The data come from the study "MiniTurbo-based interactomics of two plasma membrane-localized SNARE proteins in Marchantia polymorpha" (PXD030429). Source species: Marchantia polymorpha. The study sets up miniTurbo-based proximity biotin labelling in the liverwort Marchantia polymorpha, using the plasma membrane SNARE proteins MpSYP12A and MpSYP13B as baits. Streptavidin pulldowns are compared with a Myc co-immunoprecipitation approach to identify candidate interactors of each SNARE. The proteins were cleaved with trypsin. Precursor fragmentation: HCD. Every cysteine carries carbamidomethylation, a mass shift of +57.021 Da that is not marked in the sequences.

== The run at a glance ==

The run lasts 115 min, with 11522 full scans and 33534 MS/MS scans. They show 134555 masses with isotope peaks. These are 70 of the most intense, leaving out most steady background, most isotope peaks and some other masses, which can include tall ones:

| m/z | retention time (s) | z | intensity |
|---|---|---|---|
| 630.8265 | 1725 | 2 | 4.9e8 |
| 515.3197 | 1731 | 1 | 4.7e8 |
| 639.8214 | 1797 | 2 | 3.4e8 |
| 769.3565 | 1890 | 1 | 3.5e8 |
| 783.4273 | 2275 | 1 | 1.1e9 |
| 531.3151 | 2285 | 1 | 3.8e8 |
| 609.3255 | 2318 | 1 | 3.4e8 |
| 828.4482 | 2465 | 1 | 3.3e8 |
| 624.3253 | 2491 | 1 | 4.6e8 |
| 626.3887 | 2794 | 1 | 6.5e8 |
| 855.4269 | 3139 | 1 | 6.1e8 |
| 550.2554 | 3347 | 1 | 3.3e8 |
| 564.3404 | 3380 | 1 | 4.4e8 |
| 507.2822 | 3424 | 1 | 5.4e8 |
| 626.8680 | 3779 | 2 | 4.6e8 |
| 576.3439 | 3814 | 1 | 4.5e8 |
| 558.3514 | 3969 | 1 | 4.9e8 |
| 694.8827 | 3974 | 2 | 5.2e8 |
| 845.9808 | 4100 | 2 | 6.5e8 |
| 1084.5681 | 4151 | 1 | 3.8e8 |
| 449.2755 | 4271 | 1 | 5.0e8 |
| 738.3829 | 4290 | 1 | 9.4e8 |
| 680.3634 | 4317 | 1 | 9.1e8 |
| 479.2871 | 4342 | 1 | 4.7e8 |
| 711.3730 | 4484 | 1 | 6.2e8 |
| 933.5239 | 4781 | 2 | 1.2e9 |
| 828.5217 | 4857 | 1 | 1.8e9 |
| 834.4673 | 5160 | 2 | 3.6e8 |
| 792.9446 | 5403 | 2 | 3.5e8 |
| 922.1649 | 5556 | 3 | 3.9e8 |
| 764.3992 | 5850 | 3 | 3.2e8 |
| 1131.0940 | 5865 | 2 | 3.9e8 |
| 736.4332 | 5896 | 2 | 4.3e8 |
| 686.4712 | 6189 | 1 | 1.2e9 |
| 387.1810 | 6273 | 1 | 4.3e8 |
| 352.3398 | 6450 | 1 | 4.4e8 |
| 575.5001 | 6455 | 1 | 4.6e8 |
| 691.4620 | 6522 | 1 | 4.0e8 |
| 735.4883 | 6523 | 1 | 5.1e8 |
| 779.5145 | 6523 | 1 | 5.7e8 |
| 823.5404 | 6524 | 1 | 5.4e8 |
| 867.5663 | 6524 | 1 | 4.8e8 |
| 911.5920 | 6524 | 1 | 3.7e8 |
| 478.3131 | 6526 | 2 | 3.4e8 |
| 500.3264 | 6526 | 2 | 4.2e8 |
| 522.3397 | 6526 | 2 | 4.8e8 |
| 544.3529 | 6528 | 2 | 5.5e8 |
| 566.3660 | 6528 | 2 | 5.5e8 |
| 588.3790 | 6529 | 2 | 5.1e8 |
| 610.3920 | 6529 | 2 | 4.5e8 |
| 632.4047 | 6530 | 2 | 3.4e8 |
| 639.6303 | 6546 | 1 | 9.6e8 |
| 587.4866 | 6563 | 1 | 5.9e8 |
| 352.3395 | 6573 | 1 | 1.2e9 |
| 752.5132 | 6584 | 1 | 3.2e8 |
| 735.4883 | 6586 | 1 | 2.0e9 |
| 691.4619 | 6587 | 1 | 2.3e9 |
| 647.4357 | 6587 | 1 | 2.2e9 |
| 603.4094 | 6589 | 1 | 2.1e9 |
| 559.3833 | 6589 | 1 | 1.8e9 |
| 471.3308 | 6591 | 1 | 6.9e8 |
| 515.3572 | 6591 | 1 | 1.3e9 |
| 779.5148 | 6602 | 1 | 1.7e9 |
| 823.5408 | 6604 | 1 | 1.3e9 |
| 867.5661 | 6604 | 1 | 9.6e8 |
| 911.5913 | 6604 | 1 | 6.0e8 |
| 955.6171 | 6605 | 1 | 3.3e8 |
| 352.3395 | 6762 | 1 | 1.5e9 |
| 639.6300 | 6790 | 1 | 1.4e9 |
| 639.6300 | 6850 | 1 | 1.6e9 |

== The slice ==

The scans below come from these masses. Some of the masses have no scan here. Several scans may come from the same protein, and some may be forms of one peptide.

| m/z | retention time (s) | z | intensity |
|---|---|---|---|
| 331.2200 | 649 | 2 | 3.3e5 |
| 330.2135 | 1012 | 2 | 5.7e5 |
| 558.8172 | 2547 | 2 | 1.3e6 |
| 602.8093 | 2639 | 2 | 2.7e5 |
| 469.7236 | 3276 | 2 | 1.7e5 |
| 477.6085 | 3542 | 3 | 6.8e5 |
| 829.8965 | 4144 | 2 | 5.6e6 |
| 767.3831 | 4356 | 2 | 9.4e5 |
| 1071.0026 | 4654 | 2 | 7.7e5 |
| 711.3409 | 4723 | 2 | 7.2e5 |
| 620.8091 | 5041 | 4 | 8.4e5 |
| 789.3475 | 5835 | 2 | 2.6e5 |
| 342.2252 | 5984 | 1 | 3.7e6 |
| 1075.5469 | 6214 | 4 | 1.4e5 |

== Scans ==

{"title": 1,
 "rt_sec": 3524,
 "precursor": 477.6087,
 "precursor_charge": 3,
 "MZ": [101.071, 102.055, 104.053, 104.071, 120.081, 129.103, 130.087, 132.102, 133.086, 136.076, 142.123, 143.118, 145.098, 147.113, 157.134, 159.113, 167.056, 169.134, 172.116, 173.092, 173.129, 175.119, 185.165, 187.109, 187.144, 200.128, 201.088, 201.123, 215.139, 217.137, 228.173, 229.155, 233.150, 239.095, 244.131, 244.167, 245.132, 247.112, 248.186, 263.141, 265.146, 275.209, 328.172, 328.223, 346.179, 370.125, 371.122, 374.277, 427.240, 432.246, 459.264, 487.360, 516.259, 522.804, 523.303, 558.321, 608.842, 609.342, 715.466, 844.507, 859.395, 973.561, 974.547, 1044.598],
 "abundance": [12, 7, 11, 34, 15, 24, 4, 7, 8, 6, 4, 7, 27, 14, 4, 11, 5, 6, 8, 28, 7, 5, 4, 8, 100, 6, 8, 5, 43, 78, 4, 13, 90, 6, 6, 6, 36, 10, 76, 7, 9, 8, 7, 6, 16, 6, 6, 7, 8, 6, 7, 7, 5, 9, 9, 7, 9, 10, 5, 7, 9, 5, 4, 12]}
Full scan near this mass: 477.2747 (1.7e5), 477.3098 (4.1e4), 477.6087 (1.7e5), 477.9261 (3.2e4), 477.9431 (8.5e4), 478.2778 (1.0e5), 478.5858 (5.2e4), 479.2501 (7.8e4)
Peaks accounted for:
102.055 imm. E
129.103 y1-H2O
130.087 y1-NH3
147.113 y1
187.144 a2
215.139 b2
244.131 internal TAA
275.209 y2
374.277 y3
487.360 y4
522.804 y9^2
523.303 y9^2 isotope
558.321 y10^2
608.842 y11^2
609.342 y11^2 isotope
715.466 y6
844.507 y7
973.561 y8
1044.598 y9
Best candidate: TLTAAEEDILVKK
Confidence: confident
Could also be: none close
From: Uncharacterized protein (AXG93_2958s1090, A0A176VFQ9)

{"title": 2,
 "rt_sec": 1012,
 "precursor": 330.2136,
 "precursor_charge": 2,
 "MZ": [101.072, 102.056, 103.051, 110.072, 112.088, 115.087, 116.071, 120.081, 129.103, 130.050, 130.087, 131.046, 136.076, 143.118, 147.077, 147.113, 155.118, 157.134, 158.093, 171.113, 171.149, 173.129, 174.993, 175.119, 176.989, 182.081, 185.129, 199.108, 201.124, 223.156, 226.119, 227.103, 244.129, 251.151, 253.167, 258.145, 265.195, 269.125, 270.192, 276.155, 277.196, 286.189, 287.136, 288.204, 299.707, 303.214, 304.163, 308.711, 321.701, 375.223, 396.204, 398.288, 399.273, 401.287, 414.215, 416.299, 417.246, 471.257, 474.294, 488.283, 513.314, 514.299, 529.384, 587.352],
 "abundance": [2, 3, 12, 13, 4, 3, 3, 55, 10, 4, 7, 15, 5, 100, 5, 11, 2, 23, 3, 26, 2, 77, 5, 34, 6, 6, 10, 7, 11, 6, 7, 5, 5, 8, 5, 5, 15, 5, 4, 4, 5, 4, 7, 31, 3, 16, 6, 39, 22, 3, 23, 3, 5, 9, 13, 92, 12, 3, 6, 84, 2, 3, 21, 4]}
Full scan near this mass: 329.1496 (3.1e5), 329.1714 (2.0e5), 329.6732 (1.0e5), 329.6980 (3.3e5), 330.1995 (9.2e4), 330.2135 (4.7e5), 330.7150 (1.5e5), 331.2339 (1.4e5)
Peaks accounted for: none
Best candidate: no reliable match

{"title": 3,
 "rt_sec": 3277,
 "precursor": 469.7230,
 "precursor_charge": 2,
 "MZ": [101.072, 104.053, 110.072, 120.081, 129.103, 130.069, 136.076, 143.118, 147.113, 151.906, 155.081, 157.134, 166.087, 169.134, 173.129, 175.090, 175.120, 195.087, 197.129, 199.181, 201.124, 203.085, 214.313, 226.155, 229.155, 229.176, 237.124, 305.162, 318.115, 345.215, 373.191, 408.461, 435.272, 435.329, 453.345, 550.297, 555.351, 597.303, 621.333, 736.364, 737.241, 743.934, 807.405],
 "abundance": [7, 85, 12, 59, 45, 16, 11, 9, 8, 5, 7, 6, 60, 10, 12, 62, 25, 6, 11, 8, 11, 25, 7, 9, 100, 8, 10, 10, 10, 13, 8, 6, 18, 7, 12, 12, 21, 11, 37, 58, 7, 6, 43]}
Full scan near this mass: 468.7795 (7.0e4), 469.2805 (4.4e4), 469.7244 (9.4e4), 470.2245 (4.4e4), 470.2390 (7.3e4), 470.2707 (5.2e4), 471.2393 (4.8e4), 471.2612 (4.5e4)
Peaks accounted for:
104.053 imm. M
120.081 imm. F
175.090 a2
175.120 y1
203.085 b2
305.162 y2-NH3
318.115 b3
435.272 y3
550.297 y4
621.333 y5
736.364 y6
807.405 y7
Best candidate: MADADLFR
Confidence: confident
Could also be: none close
From: Uncharacterized protein (AXG93_3857s1130, A0A176W4X6)

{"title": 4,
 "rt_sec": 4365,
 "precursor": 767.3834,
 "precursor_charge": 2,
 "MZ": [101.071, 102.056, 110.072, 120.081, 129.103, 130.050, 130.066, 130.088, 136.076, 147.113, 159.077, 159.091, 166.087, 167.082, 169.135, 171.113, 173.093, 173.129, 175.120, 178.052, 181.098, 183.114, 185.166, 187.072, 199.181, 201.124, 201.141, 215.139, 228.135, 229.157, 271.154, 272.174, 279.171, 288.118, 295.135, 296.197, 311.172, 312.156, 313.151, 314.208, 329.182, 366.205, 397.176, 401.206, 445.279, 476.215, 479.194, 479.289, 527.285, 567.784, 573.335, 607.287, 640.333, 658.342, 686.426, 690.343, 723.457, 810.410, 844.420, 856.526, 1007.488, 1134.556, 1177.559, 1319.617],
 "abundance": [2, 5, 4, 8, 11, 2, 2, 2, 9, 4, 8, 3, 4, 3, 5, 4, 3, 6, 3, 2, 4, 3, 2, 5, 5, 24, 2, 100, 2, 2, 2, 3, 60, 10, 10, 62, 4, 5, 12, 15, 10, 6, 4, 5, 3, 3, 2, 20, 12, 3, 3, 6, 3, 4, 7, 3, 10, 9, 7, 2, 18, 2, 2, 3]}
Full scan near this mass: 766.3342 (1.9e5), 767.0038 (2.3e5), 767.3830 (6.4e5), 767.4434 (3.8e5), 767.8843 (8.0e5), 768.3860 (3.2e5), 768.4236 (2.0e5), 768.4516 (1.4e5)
Peaks accounted for:
102.056 imm. E
136.076 imm. Y
159.077 b2
159.091 imm. W
215.139 y2
288.118 b3
311.172 y3-H2O
312.156 y3-NH3
313.151 internal PTN
329.182 y3
401.206 b4
476.215 internal YPTN
479.194 internal EWY
527.285 y5
607.287 internal KEWY
640.333 b6-H2O
658.342 b6
690.343 y6
844.420 b7
1007.488 b8
1319.617 b11
Best candidate: TGEIKEWYPTNPV
Confidence: confident
Could also be: none close
From: Rieske domain-containing protein (AXG93_285s1100, A0A176VST2)

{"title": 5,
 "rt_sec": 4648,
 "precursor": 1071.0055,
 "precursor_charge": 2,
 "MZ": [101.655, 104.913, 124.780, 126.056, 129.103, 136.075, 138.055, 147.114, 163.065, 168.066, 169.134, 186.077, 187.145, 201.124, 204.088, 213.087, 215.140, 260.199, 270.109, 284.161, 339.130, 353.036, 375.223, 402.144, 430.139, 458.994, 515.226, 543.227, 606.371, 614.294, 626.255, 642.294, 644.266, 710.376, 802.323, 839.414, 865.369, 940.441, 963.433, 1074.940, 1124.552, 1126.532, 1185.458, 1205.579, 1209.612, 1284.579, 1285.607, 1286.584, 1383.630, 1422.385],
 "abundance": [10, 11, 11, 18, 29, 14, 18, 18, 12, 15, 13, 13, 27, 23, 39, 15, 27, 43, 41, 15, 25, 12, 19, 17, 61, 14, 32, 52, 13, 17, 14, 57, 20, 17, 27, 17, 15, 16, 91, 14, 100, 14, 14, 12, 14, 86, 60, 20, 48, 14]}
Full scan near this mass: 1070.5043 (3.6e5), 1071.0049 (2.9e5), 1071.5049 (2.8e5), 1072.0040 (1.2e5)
Peaks accounted for:
129.103 y1-H2O
147.114 y1
187.145 a2
215.140 b2
260.199 y2
270.109 internal PDG
375.223 y3
430.139 internal PDGC
543.227 internal PDGCI
626.255 b6-H2O
642.294 internal PDGCIV
644.266 b6
710.376 y6
839.414 y7
963.433 y17^2
1124.552 y10
1284.579 y11
1383.630 y12
Best candidate: LTPDGCIVCPSTESTFDLK picked at isotope +1
Confidence: confident
Could also be: none close
From: Rieske domain-containing protein (AXG93_285s1100, A0A176VST2)

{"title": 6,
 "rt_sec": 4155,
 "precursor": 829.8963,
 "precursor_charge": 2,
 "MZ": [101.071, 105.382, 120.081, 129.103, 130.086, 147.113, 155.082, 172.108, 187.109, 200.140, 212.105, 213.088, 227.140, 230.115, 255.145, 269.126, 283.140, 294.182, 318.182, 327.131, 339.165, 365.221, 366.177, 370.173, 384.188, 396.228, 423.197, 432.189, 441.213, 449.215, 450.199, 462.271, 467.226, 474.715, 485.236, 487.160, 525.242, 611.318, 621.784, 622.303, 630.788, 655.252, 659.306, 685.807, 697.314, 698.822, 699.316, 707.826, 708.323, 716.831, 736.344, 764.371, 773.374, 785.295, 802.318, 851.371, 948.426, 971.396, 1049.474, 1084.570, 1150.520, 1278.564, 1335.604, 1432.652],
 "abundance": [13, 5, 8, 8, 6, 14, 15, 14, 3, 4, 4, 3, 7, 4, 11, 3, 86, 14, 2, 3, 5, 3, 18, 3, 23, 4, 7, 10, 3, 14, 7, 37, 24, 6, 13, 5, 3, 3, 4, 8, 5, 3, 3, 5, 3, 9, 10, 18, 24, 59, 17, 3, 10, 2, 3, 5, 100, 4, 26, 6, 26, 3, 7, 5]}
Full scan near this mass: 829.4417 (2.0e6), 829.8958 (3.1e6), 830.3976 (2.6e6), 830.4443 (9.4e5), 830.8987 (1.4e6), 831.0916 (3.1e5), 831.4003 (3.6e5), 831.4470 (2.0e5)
Peaks accounted for:
101.071 imm. Q
120.081 imm. F
129.103 y1-H2O
130.086 y1-NH3
147.113 y1
155.082 internal PG
212.105 internal QT-H2O
213.088 internal PD
227.140 b2
230.115 internal QT
283.140 internal PGQ
294.182 y2
327.131 internal PDN
365.221 y3
384.188 internal PGQT
396.228 internal LPGQ
462.271 y4
474.715 y8^2
485.236 internal PGQTT
487.160 internal PDNC
525.242 y9^2
622.303 y5
630.788 y11-H2O^2
655.252 internal PDNCPA
659.306 y12-H2O^2
707.826 y13-H2O^2
708.323 y13-NH3^2
716.831 y13^2
736.344 y6
764.371 y14-H2O^2
773.374 y14^2
851.371 y7
948.426 y8
1049.474 y9
1150.520 y10
1335.604 y12
1432.652 y13
Best candidate: [+42.0106]-ALPGQTTPDNCPAFK
Confidence: confident
Could also be: none close
From: GTP-binding nuclear protein (MARPO_0055s0058, A0A2R6WVA3)

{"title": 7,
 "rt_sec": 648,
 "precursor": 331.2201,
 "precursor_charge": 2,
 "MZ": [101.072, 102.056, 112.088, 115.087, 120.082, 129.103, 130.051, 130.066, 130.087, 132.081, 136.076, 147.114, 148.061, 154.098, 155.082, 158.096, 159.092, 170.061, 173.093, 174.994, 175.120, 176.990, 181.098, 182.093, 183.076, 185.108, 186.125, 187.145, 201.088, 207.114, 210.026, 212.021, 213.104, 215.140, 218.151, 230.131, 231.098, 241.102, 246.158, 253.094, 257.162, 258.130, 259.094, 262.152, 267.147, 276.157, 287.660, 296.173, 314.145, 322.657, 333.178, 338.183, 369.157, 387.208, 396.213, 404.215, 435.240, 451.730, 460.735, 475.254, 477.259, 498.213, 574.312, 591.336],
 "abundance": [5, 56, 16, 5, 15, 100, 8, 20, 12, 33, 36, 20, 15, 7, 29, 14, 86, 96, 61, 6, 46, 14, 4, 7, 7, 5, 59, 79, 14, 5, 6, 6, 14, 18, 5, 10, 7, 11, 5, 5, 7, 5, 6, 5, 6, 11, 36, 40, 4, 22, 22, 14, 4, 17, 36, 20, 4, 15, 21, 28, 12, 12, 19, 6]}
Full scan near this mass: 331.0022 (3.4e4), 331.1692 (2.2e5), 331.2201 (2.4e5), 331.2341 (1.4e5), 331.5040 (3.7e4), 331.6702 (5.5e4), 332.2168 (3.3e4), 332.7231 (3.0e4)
Peaks accounted for: none
Best candidate: unknown

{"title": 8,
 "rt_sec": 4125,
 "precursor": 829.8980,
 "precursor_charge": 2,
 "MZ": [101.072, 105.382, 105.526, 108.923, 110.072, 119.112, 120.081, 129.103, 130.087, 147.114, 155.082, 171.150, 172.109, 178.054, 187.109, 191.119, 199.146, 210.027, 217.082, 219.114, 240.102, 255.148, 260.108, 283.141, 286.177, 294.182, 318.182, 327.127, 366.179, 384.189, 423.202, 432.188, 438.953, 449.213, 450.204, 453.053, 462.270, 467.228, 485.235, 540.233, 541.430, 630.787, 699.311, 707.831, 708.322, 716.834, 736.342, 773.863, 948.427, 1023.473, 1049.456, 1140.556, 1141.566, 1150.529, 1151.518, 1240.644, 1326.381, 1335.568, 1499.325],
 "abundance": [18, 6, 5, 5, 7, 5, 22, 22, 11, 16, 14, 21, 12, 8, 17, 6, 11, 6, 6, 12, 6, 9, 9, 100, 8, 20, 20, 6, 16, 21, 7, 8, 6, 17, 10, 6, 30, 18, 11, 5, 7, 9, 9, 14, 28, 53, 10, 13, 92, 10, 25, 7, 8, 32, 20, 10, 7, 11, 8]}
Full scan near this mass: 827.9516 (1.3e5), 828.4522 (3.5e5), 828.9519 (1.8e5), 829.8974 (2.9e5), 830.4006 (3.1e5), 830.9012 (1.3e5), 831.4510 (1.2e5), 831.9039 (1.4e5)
The same precursor as scan 6. Recurring here: that scan's y1, y2, y4, y6, y8, y9, y10 and y13^2.
Peaks accounted for:
101.072 imm. Q
120.081 imm. F
129.103 y1-H2O
130.087 y1-NH3
147.114 y1
199.146 a2
283.141 internal PGQ
294.182 y2
384.189 internal PGQT
462.270 y4
485.235 internal PGQTT
630.787 y11-H2O^2
707.831 y13-H2O^2
708.322 y13-NH3^2
716.834 y13^2
736.342 y6
948.427 y8
1049.456 y9
1150.529 y10
Best candidate: [+42.0106]-ALPGQTTPDNCPAFK
Confidence: confident
Could also be: none close
From: GTP-binding nuclear protein (MARPO_0055s0058, A0A2R6WVA3)

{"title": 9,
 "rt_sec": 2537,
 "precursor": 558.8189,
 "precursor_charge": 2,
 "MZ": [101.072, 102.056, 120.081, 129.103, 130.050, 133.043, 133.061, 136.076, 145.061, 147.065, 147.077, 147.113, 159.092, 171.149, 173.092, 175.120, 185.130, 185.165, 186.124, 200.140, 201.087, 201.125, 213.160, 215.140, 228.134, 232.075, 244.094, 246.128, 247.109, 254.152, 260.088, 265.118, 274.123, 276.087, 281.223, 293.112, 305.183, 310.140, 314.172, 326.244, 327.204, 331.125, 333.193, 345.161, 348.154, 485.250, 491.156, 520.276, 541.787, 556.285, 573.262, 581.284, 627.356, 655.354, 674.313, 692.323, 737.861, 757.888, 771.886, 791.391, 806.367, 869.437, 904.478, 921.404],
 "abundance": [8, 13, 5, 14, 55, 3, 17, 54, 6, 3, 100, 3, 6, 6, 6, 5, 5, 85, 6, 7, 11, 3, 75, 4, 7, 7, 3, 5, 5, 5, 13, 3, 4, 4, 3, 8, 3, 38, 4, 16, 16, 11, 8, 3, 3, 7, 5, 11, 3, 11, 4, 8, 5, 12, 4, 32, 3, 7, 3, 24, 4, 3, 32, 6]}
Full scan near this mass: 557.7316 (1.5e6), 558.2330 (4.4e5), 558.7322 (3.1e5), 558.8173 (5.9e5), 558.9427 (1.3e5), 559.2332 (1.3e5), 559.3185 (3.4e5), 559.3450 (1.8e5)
Peaks accounted for:
102.056 y1-H2O
185.165 a2
213.160 b2
305.183 y3
326.244 b3
331.125 internal DGGT
520.276 y6
674.313 y8-H2O
692.323 y8
791.391 y9
904.478 y10
Best candidate: LVIVGDGGTGKT
Confidence: leaning
Could also be: none close
From: GTP-binding nuclear protein (MARPO_0055s0058, A0A2R6WVA3), if the peptide is right

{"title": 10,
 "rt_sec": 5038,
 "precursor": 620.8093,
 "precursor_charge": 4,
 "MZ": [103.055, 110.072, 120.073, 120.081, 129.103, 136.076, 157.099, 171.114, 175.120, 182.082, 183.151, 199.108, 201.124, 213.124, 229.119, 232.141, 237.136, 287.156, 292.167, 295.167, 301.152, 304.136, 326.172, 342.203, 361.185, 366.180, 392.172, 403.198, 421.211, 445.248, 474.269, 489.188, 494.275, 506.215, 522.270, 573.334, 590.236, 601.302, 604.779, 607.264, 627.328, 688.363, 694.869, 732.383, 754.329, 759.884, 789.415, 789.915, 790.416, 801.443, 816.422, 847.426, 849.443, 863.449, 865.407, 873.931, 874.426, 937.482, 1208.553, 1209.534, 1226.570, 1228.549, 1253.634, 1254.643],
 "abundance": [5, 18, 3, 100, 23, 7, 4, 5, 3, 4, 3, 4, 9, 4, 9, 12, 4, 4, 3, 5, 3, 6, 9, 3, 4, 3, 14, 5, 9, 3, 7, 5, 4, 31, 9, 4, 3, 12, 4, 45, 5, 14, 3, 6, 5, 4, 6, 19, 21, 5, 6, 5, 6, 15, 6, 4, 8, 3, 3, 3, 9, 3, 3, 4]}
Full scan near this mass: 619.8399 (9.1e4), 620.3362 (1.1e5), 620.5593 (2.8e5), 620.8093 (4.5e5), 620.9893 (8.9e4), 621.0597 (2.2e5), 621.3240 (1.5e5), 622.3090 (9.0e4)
Peaks accounted for:
110.072 imm. H
120.081 imm. F
129.103 internal GV-CO
136.076 imm. Y
157.099 internal GV
171.114 internal IG
175.120 y1
199.108 internal PT
201.124 internal VE-CO
229.119 internal VE
232.141 y2
237.136 internal VH
292.167 b2
301.152 b5-H2O^2
304.136 y5^2
326.172 internal PLD
366.180 internal EVH
392.172 y3
403.198 b3-H2O
421.211 b3
489.188 y4-NH3
506.215 y4
590.236 y5-NH3
601.302 b5-H2O
604.779 y10-H2O^2
607.264 y5
627.328 b11^2
732.383 b6
754.329 y6
789.415 b7
789.915 b14^2
790.416 b14^2 isotope
863.449 b15^2
865.407 y15-H2O^2
874.426 y15^2
1208.553 y10-H2O
1209.534 y10-NH3
1226.570 y10
Best candidate: KYEPTIGVEVHPLDFFTNCGR picked at isotope +1
Confidence: confident
Could also be: none close
From: GTP-binding nuclear protein (MARPO_0055s0058, A0A2R6WVA3)

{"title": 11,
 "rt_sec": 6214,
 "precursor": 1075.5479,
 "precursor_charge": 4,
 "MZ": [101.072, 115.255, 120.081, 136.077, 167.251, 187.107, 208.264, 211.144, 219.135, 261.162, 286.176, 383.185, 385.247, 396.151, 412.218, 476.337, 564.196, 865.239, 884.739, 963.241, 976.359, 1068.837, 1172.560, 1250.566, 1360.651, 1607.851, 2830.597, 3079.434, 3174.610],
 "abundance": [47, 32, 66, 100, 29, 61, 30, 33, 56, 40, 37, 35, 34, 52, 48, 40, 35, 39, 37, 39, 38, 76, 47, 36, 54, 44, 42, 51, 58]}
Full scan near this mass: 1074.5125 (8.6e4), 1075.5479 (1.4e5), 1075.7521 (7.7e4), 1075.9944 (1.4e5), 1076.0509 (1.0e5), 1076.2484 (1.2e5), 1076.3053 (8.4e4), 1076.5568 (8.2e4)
Peaks accounted for: none
Best candidate: not identified

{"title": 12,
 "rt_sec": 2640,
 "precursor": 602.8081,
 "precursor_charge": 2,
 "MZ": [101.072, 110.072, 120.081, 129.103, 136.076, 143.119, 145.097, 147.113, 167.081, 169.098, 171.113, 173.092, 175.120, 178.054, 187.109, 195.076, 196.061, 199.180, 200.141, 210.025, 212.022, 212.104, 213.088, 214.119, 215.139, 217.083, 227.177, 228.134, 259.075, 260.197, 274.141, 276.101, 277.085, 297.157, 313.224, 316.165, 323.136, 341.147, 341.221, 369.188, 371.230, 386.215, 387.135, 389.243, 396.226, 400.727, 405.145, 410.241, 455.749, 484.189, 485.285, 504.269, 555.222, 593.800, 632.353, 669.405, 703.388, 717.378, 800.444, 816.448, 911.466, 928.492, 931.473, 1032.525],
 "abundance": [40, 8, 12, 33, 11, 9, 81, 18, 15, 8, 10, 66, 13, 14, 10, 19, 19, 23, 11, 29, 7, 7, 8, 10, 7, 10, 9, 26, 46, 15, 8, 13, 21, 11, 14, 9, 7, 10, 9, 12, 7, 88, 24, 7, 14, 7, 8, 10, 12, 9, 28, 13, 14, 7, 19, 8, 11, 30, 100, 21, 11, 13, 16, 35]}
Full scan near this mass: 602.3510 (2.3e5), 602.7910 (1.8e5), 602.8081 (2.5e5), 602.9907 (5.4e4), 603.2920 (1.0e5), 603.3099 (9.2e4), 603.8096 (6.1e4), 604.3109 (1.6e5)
Peaks accounted for:
129.103 y1-H2O
145.097 a2
147.113 y1
173.092 b2
260.197 y2
274.141 b3
371.230 y3-H2O
389.243 y3
504.269 y4
593.800 parent-H2O^2
717.378 y6
816.448 y7
931.473 y8
1032.525 y9
Best candidate: TATDVNVDEIK
Confidence: confident
Could also be: none close
From: Rieske domain-containing protein (AXG93_285s1100, A0A176VST2)
Likely also present: EM[+15.9949]QPAFVPGGR (2+), giving y1 175.120, b2 277.085, y4 386.215, b3 405.145, y5 485.285, y6 632.353, y7 703.388, y8 800.444

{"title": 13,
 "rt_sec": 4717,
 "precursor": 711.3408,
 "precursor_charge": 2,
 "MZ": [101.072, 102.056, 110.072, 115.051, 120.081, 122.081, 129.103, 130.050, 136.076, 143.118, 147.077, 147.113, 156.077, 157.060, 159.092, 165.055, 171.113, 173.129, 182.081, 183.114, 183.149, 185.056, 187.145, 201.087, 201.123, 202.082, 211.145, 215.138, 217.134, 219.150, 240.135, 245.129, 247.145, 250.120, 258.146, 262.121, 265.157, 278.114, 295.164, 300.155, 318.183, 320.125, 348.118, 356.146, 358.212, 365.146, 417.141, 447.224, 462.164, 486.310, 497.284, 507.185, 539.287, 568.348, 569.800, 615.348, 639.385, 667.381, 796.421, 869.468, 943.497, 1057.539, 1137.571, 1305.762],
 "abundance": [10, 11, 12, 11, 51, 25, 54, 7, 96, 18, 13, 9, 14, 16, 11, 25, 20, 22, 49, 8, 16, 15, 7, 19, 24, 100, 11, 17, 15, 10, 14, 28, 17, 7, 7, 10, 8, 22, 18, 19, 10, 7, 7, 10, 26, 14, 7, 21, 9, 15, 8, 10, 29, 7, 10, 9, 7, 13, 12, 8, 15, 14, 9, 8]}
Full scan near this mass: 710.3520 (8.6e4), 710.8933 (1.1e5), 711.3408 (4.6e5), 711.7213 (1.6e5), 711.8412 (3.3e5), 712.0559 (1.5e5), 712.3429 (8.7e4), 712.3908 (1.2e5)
Peaks accounted for:
102.056 imm. E
120.081 imm. F
136.076 imm. Y
182.081 y1
185.056 b2-NH3
202.082 b2
295.164 y2
348.118 b3-NH3
358.212 internal PFL
365.146 b3
462.164 b4-NH3
486.310 internal KPFL
539.287 y4
667.381 y5
796.421 y6
943.497 y7
1057.539 y8
Best candidate: SNYNFEKPFLY
Confidence: confident
Could also be: none close
From: GTP-binding nuclear protein (MARPO_0055s0058, A0A2R6WVA3)

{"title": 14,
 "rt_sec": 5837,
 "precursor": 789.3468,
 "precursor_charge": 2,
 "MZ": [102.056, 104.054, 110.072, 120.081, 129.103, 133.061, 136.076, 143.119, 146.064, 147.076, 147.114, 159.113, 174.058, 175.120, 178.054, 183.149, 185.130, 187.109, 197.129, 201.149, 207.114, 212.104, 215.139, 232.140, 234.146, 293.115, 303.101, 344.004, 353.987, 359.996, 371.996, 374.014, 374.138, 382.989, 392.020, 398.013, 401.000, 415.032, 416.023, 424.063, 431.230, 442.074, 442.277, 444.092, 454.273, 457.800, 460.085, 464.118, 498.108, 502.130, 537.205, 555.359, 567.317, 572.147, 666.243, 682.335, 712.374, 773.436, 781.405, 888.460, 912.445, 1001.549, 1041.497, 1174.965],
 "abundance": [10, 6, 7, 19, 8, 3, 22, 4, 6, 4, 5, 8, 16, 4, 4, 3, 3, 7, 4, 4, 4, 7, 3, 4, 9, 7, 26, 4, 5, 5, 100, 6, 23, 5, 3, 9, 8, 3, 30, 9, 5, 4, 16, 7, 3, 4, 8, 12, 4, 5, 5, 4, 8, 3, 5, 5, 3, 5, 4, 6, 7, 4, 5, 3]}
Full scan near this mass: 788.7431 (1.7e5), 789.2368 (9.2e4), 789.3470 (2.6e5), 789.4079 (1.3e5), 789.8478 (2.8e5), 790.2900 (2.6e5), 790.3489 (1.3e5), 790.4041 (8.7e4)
Peaks accounted for:
102.056 imm. E
104.054 imm. M
120.081 imm. F
129.103 y1-H2O
136.076 imm. Y
146.064 a1
147.114 y1
174.058 b1
234.146 y2
303.101 b2
374.138 b3
537.205 b4
567.317 y5
666.243 b5
682.335 y6
781.405 y7
912.445 y8
1041.497 y9
Best candidate: [+42.0106]-MEAYEMVDSFVSK
Confidence: confident
Could also be: none close
From: Very-long-chain 3-oxoacyl-CoA synthase (Mp_6g02350, A0AAF6BMQ2)

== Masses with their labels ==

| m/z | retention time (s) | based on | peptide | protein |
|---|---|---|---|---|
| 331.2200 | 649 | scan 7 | not assigned | - |
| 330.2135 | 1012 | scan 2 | not assigned | - |
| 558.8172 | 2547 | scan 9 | LVIVGDGGTGKT (uncertain) | GTP-binding nuclear protein (A0A2R6WVA3), if the peptide is right |
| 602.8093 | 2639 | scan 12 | TATDVNVDEIK | Rieske domain-containing protein (A0A176VST2) |
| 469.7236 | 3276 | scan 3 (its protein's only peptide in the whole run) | MADADLFR | Uncharacterized protein (A0A176W4X6) (rests on one peptide) |
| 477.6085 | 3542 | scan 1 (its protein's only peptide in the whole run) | TLTAAEEDILVKK | Uncharacterized protein (A0A176VFQ9) (rests on one peptide) |
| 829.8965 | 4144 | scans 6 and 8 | [+42.0106]-ALPGQTTPDNCPAFK | GTP-binding nuclear protein (A0A2R6WVA3) |
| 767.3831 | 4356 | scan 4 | TGEIKEWYPTNPV | Rieske domain-containing protein (A0A176VST2) |
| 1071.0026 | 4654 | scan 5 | LTPDGCIVCPSTESTFDLK picked at isotope +1 | Rieske domain-containing protein (A0A176VST2) |
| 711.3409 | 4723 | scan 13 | SNYNFEKPFLY | GTP-binding nuclear protein (A0A2R6WVA3) |
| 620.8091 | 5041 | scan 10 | KYEPTIGVEVHPLDFFTNCGR picked at isotope +1 | GTP-binding nuclear protein (A0A2R6WVA3) |
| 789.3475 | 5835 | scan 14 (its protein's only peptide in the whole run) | [+42.0106]-MEAYEMVDSFVSK | Very-long-chain 3-oxoacyl-CoA synthase (A0AAF6BMQ2) (rests on one peptide) |
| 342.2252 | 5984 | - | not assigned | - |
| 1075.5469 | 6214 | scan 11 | not assigned | - |

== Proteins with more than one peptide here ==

- Scans 4, 5 and 12: 3 peptides of Rieske domain-containing protein (AXG93_285s1100, A0A176VST2). These scans cover residues 150-181 and 230-240 of its 413 residues.
- Scans 6, 8, 10 and 13: 3 peptides of GTP-binding nuclear protein (MARPO_0055s0058, A0A2R6WVA3). These scans cover residues 2-16, 42-62 and 157-167 of its 223 residues. Scan 9 may belong here too.